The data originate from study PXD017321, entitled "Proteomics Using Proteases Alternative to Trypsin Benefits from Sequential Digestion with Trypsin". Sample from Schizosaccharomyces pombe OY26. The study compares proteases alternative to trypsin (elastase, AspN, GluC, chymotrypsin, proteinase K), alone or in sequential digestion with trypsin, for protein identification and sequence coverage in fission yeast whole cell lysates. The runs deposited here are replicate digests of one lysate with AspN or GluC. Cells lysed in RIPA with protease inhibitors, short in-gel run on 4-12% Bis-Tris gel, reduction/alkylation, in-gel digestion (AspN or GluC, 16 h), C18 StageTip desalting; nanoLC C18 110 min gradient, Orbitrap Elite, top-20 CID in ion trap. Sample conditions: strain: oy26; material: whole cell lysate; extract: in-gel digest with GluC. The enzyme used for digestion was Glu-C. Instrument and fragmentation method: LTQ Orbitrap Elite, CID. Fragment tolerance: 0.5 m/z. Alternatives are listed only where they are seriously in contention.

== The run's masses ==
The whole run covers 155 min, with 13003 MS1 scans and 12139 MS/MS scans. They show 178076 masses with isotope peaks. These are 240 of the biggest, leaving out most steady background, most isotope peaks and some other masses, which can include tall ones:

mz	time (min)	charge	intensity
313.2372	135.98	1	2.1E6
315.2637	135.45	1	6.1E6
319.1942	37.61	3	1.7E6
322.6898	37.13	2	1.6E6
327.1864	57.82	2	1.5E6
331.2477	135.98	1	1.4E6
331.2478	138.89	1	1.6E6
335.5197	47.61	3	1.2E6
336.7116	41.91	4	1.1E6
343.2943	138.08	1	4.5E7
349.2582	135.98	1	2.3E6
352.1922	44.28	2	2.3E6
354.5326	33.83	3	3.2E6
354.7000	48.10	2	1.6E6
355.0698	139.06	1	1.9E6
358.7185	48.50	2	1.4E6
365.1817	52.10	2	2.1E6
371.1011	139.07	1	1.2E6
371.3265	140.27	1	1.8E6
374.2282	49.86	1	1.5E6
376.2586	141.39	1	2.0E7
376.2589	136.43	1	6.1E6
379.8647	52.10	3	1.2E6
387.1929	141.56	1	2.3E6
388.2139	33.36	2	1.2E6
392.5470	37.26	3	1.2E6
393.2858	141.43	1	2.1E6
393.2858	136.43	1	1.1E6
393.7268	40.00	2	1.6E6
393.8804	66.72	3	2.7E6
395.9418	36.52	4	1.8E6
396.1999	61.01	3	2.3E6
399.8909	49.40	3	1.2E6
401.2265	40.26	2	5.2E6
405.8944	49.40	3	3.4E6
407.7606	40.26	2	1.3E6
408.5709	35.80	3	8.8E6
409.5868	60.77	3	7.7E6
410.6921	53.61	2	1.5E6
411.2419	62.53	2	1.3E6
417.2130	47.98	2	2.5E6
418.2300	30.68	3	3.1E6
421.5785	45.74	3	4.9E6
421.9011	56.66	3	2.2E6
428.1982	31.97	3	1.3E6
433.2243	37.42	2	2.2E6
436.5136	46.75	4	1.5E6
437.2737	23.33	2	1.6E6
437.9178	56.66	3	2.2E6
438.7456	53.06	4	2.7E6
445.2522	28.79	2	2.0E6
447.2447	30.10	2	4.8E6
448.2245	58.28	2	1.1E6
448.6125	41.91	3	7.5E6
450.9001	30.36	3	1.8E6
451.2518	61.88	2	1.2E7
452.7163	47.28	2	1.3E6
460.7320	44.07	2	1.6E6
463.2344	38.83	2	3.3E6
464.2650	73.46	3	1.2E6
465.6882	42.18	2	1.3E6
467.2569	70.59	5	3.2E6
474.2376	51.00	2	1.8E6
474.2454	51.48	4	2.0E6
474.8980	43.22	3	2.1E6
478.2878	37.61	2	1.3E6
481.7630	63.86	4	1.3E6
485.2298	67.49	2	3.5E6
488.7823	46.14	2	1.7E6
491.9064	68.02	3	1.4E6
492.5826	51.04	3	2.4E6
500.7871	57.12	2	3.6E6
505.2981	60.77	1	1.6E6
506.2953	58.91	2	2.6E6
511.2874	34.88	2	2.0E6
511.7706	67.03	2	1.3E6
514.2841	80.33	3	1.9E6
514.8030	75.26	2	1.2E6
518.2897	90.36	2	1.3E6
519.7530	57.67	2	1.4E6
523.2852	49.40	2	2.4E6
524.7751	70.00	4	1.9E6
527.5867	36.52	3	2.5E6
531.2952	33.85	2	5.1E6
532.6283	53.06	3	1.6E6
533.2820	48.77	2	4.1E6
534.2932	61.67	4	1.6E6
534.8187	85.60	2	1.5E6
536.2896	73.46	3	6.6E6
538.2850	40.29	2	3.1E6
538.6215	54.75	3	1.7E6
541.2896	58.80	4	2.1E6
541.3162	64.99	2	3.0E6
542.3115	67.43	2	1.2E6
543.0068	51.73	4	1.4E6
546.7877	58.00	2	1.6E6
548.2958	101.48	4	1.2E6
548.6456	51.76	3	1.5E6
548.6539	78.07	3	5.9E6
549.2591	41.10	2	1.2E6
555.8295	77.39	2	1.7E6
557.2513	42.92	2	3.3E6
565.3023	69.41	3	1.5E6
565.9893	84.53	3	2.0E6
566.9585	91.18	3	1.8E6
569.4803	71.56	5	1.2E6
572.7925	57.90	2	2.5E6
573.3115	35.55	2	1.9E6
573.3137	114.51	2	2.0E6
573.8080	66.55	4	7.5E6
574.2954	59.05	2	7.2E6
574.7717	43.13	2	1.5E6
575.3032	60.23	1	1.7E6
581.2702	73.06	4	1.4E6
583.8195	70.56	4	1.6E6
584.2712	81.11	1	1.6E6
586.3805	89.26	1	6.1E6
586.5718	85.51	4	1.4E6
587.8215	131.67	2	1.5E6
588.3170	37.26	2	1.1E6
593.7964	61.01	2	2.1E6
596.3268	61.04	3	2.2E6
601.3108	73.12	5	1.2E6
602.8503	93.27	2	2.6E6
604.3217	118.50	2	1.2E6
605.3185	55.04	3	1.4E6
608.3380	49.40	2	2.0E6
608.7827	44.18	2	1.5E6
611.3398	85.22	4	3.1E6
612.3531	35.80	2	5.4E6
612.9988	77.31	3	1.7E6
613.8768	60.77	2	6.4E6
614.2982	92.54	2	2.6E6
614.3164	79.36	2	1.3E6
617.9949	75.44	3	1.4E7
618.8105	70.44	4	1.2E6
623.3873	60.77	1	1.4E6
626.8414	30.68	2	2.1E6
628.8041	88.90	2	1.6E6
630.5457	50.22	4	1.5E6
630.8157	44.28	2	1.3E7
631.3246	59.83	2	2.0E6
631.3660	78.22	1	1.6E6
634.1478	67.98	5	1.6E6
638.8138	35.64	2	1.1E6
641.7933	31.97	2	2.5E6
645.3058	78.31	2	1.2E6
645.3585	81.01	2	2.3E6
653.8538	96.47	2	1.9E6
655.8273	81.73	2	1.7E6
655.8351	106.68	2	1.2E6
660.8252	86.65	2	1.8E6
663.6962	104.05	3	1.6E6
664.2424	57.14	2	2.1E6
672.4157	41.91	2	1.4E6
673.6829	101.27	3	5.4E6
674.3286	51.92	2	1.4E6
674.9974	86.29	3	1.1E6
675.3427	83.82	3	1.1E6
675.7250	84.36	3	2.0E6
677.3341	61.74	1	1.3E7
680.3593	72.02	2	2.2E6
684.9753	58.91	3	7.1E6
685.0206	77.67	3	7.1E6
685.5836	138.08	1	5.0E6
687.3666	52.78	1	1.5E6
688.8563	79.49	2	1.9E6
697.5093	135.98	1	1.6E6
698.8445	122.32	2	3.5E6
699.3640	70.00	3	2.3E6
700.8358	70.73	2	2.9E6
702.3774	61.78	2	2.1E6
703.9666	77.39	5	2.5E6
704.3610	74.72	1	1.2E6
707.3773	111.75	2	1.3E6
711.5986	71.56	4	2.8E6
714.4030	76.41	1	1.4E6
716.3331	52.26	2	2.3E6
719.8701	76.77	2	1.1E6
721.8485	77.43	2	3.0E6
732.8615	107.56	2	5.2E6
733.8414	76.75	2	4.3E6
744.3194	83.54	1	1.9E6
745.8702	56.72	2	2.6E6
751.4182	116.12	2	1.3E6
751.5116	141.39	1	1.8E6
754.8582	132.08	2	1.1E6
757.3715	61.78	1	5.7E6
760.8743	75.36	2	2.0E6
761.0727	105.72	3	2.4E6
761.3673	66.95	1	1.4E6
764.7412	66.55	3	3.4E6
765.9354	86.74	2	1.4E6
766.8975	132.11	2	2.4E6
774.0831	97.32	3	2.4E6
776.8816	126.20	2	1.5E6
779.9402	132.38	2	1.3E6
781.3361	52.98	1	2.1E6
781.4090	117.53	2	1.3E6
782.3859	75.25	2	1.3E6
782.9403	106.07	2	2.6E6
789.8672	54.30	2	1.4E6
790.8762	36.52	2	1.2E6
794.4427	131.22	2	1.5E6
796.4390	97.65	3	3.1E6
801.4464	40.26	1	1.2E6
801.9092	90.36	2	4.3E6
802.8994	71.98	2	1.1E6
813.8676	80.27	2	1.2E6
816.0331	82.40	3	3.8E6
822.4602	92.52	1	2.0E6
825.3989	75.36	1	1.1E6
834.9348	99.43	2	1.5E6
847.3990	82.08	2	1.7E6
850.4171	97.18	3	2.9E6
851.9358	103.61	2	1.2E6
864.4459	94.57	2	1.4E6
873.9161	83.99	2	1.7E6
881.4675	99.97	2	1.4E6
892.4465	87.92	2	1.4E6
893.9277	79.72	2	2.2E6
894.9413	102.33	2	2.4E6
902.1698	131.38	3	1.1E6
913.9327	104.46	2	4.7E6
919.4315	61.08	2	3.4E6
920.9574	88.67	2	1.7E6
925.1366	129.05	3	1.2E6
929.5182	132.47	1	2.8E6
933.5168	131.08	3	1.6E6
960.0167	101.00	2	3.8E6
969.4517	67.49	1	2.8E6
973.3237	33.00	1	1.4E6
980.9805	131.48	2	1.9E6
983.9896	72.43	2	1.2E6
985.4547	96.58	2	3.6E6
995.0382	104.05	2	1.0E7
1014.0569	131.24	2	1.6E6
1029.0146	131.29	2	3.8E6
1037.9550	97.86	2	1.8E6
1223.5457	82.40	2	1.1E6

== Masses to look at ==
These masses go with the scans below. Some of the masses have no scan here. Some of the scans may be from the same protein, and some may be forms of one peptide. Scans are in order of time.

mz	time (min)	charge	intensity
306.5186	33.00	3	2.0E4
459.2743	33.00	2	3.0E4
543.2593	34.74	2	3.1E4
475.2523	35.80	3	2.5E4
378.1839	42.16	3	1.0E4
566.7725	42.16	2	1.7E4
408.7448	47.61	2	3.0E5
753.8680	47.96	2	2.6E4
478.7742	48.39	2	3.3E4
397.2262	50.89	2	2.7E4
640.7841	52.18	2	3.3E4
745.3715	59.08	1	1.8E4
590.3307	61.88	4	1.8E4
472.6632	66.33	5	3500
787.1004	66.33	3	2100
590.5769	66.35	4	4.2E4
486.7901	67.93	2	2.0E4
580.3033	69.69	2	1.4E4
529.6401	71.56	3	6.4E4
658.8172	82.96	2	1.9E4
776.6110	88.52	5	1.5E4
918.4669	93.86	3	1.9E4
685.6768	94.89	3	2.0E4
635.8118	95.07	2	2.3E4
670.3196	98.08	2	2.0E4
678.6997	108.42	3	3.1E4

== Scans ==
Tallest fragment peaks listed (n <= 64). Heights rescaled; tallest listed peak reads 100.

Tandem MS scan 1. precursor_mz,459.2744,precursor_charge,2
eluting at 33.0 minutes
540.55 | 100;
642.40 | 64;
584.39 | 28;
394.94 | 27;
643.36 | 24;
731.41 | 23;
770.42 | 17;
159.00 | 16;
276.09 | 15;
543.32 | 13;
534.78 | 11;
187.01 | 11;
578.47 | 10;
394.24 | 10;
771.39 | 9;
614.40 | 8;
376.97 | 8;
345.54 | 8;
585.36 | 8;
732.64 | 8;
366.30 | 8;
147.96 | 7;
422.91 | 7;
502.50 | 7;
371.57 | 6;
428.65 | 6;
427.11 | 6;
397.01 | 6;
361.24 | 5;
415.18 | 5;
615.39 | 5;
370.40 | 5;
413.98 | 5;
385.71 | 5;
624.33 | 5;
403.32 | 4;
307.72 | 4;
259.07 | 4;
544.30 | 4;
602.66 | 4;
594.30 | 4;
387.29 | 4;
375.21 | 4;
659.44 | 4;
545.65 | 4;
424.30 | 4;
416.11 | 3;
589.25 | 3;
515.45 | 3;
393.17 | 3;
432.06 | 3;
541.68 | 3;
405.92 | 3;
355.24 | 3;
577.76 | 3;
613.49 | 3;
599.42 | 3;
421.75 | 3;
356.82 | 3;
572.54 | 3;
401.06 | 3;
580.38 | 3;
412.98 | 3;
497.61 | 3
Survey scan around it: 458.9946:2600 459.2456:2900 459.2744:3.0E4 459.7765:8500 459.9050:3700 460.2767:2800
Ion assignments: 147.96 y1 | 276.09 y2 | 375.21 y3 | 731.41 y6 | 187.01 b2 | 543.32 b5 | 642.40 b6 | 770.42 b7 | 259.07 y2-NH3 | 427.11 b4-NH3 | 624.33 b6-H2O | 159.00 a2 | 544.30 b5 13C | 643.36 b6 13C | 771.39 b7 13C
Likeliest peptide: SVTRVVKE (prob. 95%)
Protein: Actin cytoskeleton-regulatory complex protein pan1 (pan1, Q10172)

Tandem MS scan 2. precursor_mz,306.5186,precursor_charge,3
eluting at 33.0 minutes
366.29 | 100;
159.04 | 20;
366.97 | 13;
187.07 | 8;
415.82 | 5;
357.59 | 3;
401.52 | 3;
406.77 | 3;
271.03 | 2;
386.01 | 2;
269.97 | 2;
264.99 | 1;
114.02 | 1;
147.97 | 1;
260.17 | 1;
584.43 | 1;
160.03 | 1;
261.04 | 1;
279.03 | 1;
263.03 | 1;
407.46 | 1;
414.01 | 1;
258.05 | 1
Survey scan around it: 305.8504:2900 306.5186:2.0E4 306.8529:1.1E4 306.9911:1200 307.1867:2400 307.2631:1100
Ion assignments: 366.29 y6^2 | 415.82 y7^2 | 187.07 b2 | 406.77 y7-H2O^2 | 159.04 a2
Likeliest peptide: SVTRVVKE (prob. 90%)
Protein: Actin cytoskeleton-regulatory complex protein pan1 (pan1, Q10172)

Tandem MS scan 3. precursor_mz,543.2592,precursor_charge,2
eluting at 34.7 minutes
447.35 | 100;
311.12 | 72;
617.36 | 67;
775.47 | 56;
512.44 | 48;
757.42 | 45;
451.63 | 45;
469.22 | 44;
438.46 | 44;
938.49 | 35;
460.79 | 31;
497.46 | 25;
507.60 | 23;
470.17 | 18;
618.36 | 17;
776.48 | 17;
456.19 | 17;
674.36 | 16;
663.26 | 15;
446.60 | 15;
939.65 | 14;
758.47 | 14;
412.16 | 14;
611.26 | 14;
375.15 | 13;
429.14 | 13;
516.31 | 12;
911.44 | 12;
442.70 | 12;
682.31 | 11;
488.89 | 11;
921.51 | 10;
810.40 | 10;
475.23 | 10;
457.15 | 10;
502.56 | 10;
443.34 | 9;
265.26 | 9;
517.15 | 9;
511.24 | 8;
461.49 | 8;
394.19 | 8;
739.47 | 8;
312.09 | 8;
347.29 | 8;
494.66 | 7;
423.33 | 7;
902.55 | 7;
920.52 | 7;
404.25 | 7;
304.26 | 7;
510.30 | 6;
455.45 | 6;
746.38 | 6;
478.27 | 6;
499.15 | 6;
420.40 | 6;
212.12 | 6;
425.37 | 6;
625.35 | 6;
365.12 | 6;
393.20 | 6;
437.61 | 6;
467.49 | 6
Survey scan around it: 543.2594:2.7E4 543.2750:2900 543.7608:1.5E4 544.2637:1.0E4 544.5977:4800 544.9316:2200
Ion assignments: 311.12 y2 | 412.16 y3 | 469.22 y4 | 611.26 y6 | 682.31 y7 | 810.40 y8 | 911.44 y9 | 456.19 y9^2 | 404.25 b4 | 475.23 b5 | 617.36 b7 | 674.36 b8 | 775.47 b9 | 938.49 b10 | 394.19 y3-H2O | 757.42 b9-H2O | 920.52 b10-H2O | 921.51 b10-NH3 | 470.17 y4 13C | 618.36 b7 13C | 758.47 b9-H2O 13C | 776.48 b9 13C | 939.65 b10 13C
Likeliest peptide: SSTKAAAGTYE (prob. 99%)
Protein: Isocitrate dehydrogenase [NAD] subunit 2, mitochondrial (idh2, Q9USP8)

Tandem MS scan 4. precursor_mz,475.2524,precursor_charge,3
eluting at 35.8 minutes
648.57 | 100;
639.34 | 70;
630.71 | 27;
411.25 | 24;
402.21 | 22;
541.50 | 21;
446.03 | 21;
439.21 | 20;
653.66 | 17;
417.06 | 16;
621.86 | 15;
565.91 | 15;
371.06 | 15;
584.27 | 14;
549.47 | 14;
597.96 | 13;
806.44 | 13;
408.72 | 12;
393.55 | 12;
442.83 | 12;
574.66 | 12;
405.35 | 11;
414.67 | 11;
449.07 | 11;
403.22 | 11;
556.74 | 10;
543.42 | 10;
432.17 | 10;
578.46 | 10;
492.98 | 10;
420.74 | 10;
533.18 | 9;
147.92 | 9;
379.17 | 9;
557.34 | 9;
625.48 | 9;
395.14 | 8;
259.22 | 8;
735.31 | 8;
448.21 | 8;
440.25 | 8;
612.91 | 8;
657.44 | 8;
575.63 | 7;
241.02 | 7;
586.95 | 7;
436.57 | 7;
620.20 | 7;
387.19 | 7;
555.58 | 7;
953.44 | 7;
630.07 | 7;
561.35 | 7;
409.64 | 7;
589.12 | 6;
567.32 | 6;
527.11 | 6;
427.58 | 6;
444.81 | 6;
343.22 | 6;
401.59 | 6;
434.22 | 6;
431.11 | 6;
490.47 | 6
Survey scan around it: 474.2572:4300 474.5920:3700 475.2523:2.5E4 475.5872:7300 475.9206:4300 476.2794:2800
Ion assignments: 147.92 y1 | 405.35 y3 | 620.20 y5 | 735.31 y6 | 806.44 y7 | 953.44 y8 | 541.50 y9^2 | 597.96 y10^2 | 648.57 y11^2 | 343.22 b3 | 574.66 b10^2 | 639.34 b11^2 | 387.19 y3-H2O
Likeliest peptide: KTIKFADKSQEE (prob. 99%)
Protein: Chromatin-associated protein swi6 (swi6, P40381)

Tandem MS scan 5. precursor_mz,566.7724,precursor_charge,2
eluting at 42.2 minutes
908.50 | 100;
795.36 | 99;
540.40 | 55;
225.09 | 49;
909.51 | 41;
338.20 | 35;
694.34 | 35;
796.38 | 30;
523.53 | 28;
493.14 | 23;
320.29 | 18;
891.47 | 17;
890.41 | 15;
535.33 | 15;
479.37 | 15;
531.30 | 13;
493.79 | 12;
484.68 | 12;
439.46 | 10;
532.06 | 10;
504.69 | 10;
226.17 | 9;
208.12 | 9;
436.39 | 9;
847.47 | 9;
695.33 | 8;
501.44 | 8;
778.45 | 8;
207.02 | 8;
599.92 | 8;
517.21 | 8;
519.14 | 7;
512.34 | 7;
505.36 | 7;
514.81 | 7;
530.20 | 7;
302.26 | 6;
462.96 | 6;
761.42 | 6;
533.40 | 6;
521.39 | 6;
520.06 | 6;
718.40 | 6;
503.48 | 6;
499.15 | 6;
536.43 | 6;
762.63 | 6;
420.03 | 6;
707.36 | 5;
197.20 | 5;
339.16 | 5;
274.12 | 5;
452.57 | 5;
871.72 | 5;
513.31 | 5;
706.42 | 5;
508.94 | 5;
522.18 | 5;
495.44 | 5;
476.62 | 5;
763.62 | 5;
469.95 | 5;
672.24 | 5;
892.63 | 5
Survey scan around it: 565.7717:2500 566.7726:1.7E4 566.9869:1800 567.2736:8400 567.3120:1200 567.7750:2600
Ion assignments: 274.12 y4^2 | 694.34 y5 | 795.36 y6 | 908.50 y7 | 523.53 y8^2 | 225.09 b2 | 338.20 b3 | 436.39 b7^2 | 530.20 y4-NH3 | 778.45 y6-NH3 | 890.41 y7-H2O | 891.47 y7-NH3 | 207.02 b2-H2O | 208.12 b2-NH3 | 320.29 b3-H2O | 197.20 a2 | 695.33 y5 13C | 796.38 y6 13C | 892.63 y7-NH3 13C | 909.51 y7 13C
Likeliest peptide: SHLTFRENE (prob. 99%)
Protein: Chromatin-associated protein swi6 (swi6, P40381)

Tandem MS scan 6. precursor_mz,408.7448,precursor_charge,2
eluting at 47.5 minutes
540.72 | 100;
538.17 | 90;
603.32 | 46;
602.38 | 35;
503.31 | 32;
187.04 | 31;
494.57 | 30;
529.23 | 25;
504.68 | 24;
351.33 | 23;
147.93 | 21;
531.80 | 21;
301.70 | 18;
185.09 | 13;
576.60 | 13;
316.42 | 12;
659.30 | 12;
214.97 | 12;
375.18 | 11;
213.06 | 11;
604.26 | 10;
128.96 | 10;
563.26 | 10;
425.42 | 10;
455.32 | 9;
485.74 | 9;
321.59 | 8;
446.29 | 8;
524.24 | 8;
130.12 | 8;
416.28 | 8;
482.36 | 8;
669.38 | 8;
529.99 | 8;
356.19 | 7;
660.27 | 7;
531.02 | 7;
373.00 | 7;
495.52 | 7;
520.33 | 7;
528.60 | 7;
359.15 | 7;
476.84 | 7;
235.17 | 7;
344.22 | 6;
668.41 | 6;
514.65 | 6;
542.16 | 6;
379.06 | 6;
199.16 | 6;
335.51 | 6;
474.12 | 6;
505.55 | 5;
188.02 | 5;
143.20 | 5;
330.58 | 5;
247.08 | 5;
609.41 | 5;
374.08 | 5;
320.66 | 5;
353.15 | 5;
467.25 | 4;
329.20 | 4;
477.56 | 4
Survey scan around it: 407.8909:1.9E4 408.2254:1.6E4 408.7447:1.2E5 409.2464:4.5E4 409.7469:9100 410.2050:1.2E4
Ion assignments: 147.93 y1 | 247.08 y2 | 375.18 y3 | 503.31 y4 | 602.38 y5 | 301.70 y5^2 | 351.33 y6^2 | 214.97 b2 | 669.38 b6 | 187.04 a2
Likeliest peptide: DVVKKVE (prob. 80%)

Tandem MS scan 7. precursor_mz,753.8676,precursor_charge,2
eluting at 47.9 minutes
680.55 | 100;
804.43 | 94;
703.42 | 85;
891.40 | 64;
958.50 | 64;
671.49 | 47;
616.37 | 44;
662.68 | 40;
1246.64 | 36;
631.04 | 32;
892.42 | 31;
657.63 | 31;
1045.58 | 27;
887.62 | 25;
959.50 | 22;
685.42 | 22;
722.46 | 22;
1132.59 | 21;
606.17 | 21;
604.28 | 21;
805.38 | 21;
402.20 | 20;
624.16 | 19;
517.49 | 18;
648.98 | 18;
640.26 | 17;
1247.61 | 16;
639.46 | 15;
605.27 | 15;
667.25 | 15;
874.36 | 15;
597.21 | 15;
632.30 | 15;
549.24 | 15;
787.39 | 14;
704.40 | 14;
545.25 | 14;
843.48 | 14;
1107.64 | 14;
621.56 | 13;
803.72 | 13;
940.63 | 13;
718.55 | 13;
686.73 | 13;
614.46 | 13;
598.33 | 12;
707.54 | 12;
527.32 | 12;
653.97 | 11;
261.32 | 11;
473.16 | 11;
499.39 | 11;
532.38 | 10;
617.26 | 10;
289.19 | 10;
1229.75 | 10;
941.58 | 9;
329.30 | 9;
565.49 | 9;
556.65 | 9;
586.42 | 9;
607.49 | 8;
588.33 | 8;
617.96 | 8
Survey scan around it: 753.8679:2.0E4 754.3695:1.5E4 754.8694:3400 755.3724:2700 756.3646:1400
Ion assignments: 261.32 y2 | 549.24 y5 | 804.43 y8 | 891.40 y9 | 1107.64 y11 | 616.37 b6 | 703.42 b7 | 887.62 b9 | 958.50 b10 | 1045.58 b11 | 1132.59 b12 | 1246.64 b13 | 680.55 b14^2 | 787.39 y8-NH3 | 685.42 b7-H2O | 588.33 a6 | 617.26 b6 13C | 805.38 y8 13C | 892.42 y9 13C | 959.50 b10 13C | 1247.61 b13 13C
Likeliest peptide: VKATSESPSASSNLE (prob. 99%)
Protein: Actin cytoskeleton-regulatory complex protein pan1 (pan1, Q10172)

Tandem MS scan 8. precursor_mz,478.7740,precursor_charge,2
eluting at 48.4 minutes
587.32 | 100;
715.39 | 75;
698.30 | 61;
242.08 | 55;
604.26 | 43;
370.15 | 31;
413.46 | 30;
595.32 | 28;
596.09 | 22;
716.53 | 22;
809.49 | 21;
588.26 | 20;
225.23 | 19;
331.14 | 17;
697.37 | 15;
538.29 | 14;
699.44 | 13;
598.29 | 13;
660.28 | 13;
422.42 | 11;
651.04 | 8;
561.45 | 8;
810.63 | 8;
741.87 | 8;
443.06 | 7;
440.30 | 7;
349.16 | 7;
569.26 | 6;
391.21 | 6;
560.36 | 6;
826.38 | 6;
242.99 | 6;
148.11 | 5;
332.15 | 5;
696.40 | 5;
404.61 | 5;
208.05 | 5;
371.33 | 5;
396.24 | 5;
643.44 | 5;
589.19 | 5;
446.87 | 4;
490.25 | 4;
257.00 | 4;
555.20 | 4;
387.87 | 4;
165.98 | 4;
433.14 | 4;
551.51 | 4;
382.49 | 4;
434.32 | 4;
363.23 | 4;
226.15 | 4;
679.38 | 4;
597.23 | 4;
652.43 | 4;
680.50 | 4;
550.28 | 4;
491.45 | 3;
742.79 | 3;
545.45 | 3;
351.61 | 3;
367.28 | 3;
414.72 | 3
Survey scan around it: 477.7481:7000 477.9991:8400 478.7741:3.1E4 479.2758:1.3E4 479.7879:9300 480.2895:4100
Ion assignments: 148.11 y1 | 490.25 y4 | 587.32 y5 | 715.39 y6 | 422.42 y7^2 | 242.08 b2 | 370.15 b3 | 595.32 b5 | 696.40 b6 | 809.49 b7 | 569.26 y5-H2O | 697.37 y6-H2O | 826.38 y7-NH3 | 225.23 b2-NH3 | 679.38 b6-NH3 | 371.33 b3 13C | 588.26 y5 13C | 716.53 y6 13C | 810.63 b7 13C
Likeliest peptide: IQQPKTLE (prob. 99%)
Protein: Adenine deaminase (dea2, Q9P6I7)

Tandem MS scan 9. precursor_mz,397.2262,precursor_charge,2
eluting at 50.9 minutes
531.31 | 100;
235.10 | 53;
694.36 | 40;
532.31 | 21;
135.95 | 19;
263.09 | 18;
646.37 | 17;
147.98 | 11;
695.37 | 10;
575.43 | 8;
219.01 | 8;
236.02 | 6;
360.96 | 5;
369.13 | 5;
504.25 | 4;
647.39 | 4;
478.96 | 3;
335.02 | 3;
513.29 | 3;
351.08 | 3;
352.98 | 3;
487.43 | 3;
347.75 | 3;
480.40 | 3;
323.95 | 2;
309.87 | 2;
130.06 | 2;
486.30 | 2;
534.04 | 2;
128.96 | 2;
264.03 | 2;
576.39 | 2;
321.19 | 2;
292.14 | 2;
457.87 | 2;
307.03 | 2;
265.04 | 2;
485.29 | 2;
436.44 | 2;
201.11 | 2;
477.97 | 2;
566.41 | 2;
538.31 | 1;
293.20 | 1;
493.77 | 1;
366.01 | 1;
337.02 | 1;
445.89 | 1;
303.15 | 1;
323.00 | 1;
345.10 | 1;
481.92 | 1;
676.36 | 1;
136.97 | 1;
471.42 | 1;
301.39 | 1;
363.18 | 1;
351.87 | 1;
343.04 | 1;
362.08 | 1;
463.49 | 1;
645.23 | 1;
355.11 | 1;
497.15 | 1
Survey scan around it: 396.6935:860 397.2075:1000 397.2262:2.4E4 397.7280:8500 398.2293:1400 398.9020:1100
Ion assignments: 147.98 y1 | 219.01 y2 | 531.31 y5 | 694.36 y6 | 347.75 y6^2 | 263.09 b2 | 504.25 b4 | 575.43 b5 | 646.37 b6 | 130.06 y1-H2O | 513.29 y5-H2O | 486.30 b4-H2O | 235.10 a2 | 135.95 imm(Y) | 532.31 y5 13C | 576.39 b5 13C | 647.39 b6 13C | 695.37 y6 13C
Likeliest peptide: VYKLAAE (prob. 98%)
Protein: Adenine deaminase (dea2, Q9P6I7)

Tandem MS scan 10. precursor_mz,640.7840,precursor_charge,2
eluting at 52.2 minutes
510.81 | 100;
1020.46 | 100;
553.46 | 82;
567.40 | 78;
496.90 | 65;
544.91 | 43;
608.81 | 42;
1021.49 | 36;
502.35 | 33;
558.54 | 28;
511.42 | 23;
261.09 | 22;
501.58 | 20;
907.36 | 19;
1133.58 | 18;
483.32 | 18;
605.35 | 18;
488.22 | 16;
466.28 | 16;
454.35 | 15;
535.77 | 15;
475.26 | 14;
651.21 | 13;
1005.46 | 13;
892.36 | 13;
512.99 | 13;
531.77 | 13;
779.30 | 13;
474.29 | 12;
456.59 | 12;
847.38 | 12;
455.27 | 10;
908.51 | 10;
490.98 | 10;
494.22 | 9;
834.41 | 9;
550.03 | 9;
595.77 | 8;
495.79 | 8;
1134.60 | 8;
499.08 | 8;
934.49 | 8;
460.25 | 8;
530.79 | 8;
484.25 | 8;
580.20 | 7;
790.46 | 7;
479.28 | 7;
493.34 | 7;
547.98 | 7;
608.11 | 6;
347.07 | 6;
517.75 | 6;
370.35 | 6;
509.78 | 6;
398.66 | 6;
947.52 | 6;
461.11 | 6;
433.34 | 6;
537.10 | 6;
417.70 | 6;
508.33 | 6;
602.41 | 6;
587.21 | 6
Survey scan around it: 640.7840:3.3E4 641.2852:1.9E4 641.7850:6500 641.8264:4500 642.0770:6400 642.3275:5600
Ion assignments: 261.09 y2 | 502.35 y4 | 790.46 y6 | 847.38 y7 | 934.49 y8 | 547.98 y9^2 | 605.35 y10^2 | 347.07 b3 | 651.21 b6 | 779.30 b7 | 907.36 b8 | 454.35 b8^2 | 1020.46 b9 | 510.81 b9^2 | 1133.58 b10 | 567.40 b10^2 | 908.51 b8 13C | 1021.49 b9 13C | 1134.60 b10 13C
Likeliest peptide: ADC(+57.02)SGC(+57.02)KQLIE (prob. 99%)
Protein: Chromatin-associated protein swi6 (swi6, P40381)

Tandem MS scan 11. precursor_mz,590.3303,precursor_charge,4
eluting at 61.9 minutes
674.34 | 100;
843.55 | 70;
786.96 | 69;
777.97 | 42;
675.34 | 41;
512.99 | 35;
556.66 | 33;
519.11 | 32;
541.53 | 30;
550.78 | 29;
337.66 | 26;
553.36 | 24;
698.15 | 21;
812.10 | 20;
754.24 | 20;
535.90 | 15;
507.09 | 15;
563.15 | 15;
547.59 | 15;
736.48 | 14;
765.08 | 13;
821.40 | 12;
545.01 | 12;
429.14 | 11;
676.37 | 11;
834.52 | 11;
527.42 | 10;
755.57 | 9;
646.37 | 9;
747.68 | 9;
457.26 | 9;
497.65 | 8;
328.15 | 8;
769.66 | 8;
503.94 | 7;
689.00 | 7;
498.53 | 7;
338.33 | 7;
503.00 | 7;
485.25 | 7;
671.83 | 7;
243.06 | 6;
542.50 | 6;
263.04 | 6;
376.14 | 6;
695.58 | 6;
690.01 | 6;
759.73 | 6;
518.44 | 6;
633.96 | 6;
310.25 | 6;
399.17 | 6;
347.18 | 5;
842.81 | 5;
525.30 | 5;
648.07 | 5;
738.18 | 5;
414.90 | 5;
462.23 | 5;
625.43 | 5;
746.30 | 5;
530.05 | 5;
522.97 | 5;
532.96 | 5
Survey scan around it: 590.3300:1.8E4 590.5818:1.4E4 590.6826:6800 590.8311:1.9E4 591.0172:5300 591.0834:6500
Ion assignments: 347.18 y3 | 462.23 y4 | 674.34 y6 | 337.66 y6^2 | 646.37 b5 | 429.14 b7^2 | 786.96 b14^2 | 675.34 y6 13C
Likeliest peptide: RVKVYPILKNGTTTIPDDAKE (prob. 90%)
Protein: Isocitrate dehydrogenase [NAD] subunit 2, mitochondrial (idh2, Q9USP8)

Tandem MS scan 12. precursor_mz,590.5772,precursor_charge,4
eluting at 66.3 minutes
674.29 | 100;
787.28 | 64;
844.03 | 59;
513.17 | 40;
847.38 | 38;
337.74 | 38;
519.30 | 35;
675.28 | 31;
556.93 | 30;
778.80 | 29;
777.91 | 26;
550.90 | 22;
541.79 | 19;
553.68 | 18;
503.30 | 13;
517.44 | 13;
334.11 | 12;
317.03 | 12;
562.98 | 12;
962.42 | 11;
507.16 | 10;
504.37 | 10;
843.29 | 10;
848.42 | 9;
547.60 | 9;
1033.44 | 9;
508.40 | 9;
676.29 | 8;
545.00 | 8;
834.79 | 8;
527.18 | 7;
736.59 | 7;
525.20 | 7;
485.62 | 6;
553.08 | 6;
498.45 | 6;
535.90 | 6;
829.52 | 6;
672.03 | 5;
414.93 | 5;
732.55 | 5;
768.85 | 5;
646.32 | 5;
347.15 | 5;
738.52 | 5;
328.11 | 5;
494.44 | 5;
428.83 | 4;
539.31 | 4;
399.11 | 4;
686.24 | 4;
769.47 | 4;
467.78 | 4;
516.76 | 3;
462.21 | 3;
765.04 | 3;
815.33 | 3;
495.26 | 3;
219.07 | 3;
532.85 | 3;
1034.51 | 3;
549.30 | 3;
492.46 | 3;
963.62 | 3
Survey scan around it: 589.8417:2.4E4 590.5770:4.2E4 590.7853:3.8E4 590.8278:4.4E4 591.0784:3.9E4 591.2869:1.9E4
Against scan 11, this peptide measures about 0.99 Da heavier. Shared peaks include scan 11's b5, y3, y4, y6 and y6^2.
Ion assignments: 347.15 y3 | 462.21 y4 | 674.29 y6 | 337.74 y6^2 | 646.32 b5 | 736.59 b13^2 | 843.29 b15^2 | 562.98 b15^3 | 777.91 b14-H2O^2 | 787.28 y7 or b14^2 | 675.28 y6 13C
Likeliest peptide: RVKVYPILKN(+0.98)GTTTIPDDAKE (prob. 90%)
Protein: Isocitrate dehydrogenase [NAD] subunit 2, mitochondrial (idh2, Q9USP8)

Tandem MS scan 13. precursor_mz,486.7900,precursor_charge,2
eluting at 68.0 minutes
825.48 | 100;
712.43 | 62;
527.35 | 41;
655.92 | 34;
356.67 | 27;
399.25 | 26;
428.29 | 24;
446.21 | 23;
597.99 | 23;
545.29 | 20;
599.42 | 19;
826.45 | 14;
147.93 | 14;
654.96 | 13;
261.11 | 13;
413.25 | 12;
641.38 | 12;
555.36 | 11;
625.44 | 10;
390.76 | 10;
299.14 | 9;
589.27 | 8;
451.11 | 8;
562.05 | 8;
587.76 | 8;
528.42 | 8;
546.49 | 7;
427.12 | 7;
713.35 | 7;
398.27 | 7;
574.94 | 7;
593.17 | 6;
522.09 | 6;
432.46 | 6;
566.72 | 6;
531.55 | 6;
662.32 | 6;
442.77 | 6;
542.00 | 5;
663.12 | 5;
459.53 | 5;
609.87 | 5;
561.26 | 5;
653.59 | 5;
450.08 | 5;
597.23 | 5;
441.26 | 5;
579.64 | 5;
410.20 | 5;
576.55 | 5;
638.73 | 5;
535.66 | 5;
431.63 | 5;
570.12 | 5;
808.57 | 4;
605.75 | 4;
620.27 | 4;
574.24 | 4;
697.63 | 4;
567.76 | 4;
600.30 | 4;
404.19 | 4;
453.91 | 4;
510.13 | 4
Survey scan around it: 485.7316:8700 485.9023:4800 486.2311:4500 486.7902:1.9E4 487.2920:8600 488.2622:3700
Ion assignments: 147.93 y1 | 261.11 y2 | 446.21 y4 | 545.29 y5 | 428.29 b4 | 527.35 b5 | 641.38 b6 | 712.43 b7 | 356.67 b7^2 | 825.48 b8 | 413.25 b8^2 | 410.20 b4-H2O | 808.57 b8-NH3 | 528.42 b5 13C | 713.35 b7 13C
Likeliest peptide: KSLVVNALE (prob. 99%)
Protein: Actin cytoskeleton-regulatory complex protein pan1 (pan1, Q10172)

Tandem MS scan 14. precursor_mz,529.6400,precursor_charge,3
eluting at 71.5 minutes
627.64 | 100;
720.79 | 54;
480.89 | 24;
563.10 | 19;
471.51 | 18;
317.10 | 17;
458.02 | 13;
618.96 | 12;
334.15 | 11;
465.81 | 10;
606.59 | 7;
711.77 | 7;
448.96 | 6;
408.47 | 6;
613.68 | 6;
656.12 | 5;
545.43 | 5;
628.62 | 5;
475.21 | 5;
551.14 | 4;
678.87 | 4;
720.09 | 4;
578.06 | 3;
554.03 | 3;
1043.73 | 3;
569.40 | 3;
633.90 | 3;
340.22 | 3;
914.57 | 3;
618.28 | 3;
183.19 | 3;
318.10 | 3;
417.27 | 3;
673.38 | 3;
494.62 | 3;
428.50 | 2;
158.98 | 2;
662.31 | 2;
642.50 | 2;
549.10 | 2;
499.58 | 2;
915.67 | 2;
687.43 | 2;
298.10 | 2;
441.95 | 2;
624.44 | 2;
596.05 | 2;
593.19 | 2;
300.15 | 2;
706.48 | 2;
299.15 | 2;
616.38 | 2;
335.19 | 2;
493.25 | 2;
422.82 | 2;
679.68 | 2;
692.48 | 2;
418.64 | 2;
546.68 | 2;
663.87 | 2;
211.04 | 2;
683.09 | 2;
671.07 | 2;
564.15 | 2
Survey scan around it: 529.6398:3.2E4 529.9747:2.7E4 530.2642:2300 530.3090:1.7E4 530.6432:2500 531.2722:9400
Ion assignments: 334.15 y2 | 673.38 y5 | 417.27 b3 | 545.43 b4 | 408.47 b7^2 | 914.57 b8 | 458.02 b8^2 | 563.10 b10^2 | 627.64 b11^2 | 720.79 b12^2 | 480.89 b12^3 | 317.10 y2-NH3 | 158.98 imm(W) | 915.67 b8 13C
Likeliest peptide: RIFKAAKVPIEWE (prob. 99%)
Protein: Isocitrate dehydrogenase [NAD] subunit 2, mitochondrial (idh2, Q9USP8)

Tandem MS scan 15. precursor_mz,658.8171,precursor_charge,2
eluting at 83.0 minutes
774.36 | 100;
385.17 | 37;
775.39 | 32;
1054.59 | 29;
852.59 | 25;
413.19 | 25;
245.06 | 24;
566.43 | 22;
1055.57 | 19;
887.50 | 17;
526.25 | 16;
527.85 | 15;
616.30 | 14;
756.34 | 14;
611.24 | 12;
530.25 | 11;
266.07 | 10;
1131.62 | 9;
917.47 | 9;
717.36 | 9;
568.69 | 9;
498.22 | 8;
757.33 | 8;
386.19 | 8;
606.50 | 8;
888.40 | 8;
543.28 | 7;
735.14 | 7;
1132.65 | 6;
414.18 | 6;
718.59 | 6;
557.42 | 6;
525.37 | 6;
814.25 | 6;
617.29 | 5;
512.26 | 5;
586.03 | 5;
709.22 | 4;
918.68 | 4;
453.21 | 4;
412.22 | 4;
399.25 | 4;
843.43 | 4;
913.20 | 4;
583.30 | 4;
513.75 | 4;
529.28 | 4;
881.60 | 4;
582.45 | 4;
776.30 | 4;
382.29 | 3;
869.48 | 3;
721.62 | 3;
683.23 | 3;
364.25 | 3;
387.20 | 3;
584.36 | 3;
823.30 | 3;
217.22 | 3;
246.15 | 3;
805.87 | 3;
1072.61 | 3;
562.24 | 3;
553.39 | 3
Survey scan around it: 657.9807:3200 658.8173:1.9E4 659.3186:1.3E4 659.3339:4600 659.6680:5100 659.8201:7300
Ion assignments: 245.06 y2 | 382.29 y3 | 529.28 y4 | 616.30 y5 | 717.36 y6 | 774.36 y7 | 887.50 y8 | 1131.62 y10 | 566.43 y10^2 | 543.28 b5 | 1072.61 b10 | 364.25 y3-H2O | 512.26 y4-NH3 | 756.34 y7-H2O | 869.48 y8-H2O | 266.07 b3-NH3 | 412.22 b4-H2O | 413.19 b4-NH3 | 525.37 b5-H2O | 526.25 b5-NH3 | 582.45 b6-H2O | 583.30 b6-NH3 | 917.47 b9-H2O | 1054.59 b10-H2O | 414.18 b4-NH3 13C | 617.29 y5 13C | 757.33 y7-H2O 13C | 775.39 y7 13C | 888.40 y8 13C | 1132.65 y10 13C
Likeliest peptide: QGPFLGTSFHPE (prob. 99%)
Protein: Uncharacterized glutaminase C222.08c (SPAC222.08c, Q9UTE4)

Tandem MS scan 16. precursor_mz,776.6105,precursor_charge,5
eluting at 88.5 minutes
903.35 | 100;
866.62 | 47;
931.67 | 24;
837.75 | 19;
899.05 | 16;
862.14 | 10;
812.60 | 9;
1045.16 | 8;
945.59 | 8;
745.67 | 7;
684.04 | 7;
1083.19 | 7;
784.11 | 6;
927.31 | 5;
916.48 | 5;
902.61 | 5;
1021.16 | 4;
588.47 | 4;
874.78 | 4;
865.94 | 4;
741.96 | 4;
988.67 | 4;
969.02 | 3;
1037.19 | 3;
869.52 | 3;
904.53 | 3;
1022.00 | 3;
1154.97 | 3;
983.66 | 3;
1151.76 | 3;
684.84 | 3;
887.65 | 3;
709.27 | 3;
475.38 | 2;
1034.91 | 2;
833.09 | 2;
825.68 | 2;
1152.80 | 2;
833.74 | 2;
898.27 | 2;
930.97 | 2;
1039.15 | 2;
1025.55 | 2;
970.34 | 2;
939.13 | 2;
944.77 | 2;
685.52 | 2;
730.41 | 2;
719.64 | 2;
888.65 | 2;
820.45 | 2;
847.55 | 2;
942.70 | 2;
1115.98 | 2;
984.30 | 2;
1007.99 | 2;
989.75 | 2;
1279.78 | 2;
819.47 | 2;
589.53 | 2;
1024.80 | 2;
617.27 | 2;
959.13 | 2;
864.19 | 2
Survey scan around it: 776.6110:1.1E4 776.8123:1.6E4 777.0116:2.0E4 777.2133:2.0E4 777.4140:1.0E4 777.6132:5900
Ion assignments: 475.38 y4 | 588.47 y5 | 887.65 y8 | 988.67 y9 | 1151.76 y10 | 869.52 y8-H2O | 589.53 y5 13C | 888.65 y8 13C | 989.75 y9 13C | 1152.80 y10 13C
Likeliest peptide: SAIFDTLANNPDARTKDLGGKSNNVQYTDAIISKLK (prob. 90%)
Protein: Isocitrate dehydrogenase [NAD] subunit 2, mitochondrial (idh2, Q9USP8)

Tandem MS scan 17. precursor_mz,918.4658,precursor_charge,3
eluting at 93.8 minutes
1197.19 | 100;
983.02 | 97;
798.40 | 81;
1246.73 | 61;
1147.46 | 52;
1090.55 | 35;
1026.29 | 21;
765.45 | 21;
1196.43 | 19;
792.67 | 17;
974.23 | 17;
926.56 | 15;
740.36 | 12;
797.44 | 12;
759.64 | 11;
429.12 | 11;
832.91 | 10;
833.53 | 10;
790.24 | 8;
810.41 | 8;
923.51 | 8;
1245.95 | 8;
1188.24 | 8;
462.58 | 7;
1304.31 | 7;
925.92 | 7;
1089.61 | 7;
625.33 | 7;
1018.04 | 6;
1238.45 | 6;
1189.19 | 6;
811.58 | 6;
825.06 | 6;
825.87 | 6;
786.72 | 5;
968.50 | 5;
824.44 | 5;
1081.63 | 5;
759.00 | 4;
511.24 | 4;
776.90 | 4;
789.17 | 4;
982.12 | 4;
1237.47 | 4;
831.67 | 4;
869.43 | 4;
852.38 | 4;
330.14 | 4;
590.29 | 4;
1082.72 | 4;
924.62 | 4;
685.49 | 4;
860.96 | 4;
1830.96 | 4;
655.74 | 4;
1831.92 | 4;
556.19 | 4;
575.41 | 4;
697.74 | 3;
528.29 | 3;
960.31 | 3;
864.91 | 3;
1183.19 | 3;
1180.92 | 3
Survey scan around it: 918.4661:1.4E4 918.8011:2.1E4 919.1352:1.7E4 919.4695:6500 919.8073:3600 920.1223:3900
Ion assignments: 790.24 y7 | 810.41 b7 | 923.51 b8 | 625.33 b12^2 | 740.36 b14^2 | 797.44 b15^2 | 832.91 b16^2 | 925.92 b17^2 | 983.02 b18^2 | 1026.29 b19^2 | 1147.46 b21^2 | 765.45 b21^3 | 1196.43 b22^2 | 798.40 b22^3 | 1090.55 b20^2 or b10-NH3 | 924.62 b8 13C
Likeliest peptide: NNIRAKLLPSAANDDAWLSQNVVDE (prob. 99%)
Protein: Actin cytoskeleton-regulatory complex protein pan1 (pan1, Q10172)

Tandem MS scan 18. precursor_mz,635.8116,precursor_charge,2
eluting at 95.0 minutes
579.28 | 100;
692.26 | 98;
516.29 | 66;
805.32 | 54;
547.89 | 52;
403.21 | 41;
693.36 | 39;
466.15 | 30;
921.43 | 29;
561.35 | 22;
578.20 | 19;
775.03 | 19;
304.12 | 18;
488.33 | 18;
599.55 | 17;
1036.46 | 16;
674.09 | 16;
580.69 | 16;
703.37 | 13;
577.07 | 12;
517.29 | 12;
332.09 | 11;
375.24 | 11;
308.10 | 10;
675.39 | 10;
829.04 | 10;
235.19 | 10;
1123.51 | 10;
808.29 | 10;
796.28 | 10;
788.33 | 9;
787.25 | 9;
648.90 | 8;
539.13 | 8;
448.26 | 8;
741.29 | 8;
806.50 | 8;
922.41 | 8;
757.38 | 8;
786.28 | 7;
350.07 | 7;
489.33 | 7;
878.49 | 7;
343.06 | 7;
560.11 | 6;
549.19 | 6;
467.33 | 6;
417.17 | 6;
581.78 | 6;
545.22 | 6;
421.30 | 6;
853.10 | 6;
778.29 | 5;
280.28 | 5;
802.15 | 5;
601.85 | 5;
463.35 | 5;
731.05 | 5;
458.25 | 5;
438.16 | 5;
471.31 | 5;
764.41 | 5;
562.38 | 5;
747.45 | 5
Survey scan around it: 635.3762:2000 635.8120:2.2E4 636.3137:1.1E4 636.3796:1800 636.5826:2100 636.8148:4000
Ion assignments: 235.19 y2 | 350.07 y3 | 578.20 y5 | 692.26 y6 | 805.32 y7 | 466.15 b5 | 579.28 b6 | 808.29 b8 | 921.43 b9 | 1036.46 b10 | 1123.51 b11 | 332.09 y3-H2O | 560.11 y5-H2O | 787.25 y7-H2O | 788.33 y7-NH3 | 448.26 b5-H2O | 561.35 b6-H2O | 675.39 b7-H2O | 438.16 a5 | 467.33 b5 13C | 562.38 b6-H2O 13C | 806.50 y7 13C | 922.41 b9 13C
Likeliest peptide: SAPPIINDIDSE (prob. 99%)
Protein: Actin cytoskeleton-regulatory complex protein pan1 (pan1, Q10172)

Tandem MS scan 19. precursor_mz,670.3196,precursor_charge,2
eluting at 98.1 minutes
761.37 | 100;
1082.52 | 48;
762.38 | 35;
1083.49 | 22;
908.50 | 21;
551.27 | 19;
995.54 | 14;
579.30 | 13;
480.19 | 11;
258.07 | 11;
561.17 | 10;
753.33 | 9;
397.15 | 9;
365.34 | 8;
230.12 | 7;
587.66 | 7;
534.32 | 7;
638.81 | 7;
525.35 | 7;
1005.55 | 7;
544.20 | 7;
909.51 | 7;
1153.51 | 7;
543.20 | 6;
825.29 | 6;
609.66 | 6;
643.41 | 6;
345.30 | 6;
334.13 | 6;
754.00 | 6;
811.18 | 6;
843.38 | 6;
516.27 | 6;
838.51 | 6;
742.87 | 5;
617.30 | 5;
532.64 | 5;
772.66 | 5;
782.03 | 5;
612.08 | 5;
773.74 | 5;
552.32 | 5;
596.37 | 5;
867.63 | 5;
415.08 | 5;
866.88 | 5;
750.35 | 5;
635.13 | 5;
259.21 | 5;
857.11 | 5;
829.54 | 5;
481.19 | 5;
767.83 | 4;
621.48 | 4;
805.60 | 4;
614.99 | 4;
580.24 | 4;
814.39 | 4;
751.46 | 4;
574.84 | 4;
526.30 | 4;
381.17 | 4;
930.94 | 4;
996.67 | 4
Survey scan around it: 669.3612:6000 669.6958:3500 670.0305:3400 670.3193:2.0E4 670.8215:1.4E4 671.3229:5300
Ion assignments: no assignments
Likeliest peptide: unknown

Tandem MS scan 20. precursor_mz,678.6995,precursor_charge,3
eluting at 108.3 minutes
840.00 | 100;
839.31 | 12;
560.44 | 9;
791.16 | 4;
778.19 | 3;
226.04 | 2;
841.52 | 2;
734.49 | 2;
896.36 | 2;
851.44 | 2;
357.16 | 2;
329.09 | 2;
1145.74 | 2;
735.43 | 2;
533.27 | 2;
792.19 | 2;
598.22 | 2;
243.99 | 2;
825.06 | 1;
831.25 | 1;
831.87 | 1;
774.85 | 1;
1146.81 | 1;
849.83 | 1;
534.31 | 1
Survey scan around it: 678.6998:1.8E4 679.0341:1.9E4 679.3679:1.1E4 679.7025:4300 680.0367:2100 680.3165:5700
Ion assignments: 734.49 y11^2 | 839.31 y13^2 | 560.44 y13^3 | 896.36 y14^2 | 226.04 b2-H2O
Likeliest peptide: (+42.01)-SNLPIYNFIRKLPKC(+57.02)E (prob. 90%)
Protein: Adenine deaminase (dea2, Q9P6I7)

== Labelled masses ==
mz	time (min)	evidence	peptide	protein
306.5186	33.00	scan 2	SVTRVVKE	pan1
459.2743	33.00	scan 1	SVTRVVKE	pan1
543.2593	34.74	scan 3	SSTKAAAGTYE	idh2
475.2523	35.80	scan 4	KTIKFADKSQEE	swi6
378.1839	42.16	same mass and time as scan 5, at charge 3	SHLTFRENE	swi6
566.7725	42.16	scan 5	SHLTFRENE	swi6
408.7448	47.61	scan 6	DVVKKVE (uncertain)	-
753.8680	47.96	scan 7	VKATSESPSASSNLE	pan1
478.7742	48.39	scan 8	IQQPKTLE	dea2
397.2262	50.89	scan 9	VYKLAAE	dea2
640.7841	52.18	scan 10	ADC(+57.02)SGC(+57.02)KQLIE	swi6
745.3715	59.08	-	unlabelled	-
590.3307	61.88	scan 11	RVKVYPILKNGTTTIPDDAKE	idh2
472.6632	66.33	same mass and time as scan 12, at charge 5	RVKVYPILKN(+0.98)GTTTIPDDAKE	idh2
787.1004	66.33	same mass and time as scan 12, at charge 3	RVKVYPILKN(+0.98)GTTTIPDDAKE	idh2
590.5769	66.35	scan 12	RVKVYPILKN(+0.98)GTTTIPDDAKE	idh2
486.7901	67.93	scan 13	KSLVVNALE	pan1
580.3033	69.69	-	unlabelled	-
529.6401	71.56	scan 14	RIFKAAKVPIEWE	idh2
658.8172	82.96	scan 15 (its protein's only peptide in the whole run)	QGPFLGTSFHPE	SPAC222.08c (rests on one peptide)
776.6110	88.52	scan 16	SAIFDTLANNPDARTKDLGGKSNNVQYTDAIISKLK	idh2
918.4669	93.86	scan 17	NNIRAKLLPSAANDDAWLSQNVVDE	pan1
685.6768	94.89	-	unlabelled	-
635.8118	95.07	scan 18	SAPPIINDIDSE	pan1
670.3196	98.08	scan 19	unlabelled	-
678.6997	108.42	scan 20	(+42.01)-SNLPIYNFIRKLPKC(+57.02)E	dea2

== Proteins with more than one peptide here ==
- Scans 1, 2, 7, 13, 17 and 18: 5 peptides of Actin cytoskeleton-regulatory complex protein pan1 (pan1, Q10172). These scans cover residues 986-997, 1008-1016, 1146-1178 and 1213-1227 of its 1794 residues.
- Scans 3, 11, 12, 14 and 16: 4 peptides of Isocitrate dehydrogenase [NAD] subunit 2, mitochondrial (idh2, Q9USP8). These scans cover residues 28-38, 67-100 and 344-379 of its 379 residues.
- Scans 4, 5 and 10: 3 peptides of Chromatin-associated protein swi6 (swi6, P40381). These scans cover residues 119-129, 184-195 and 320-328 of its 328 residues.
- Scans 8, 9 and 20: 3 peptides of Adenine deaminase (dea2, Q9P6I7). These scans cover residues 2-17, 195-201 and 353-360 of its 367 residues.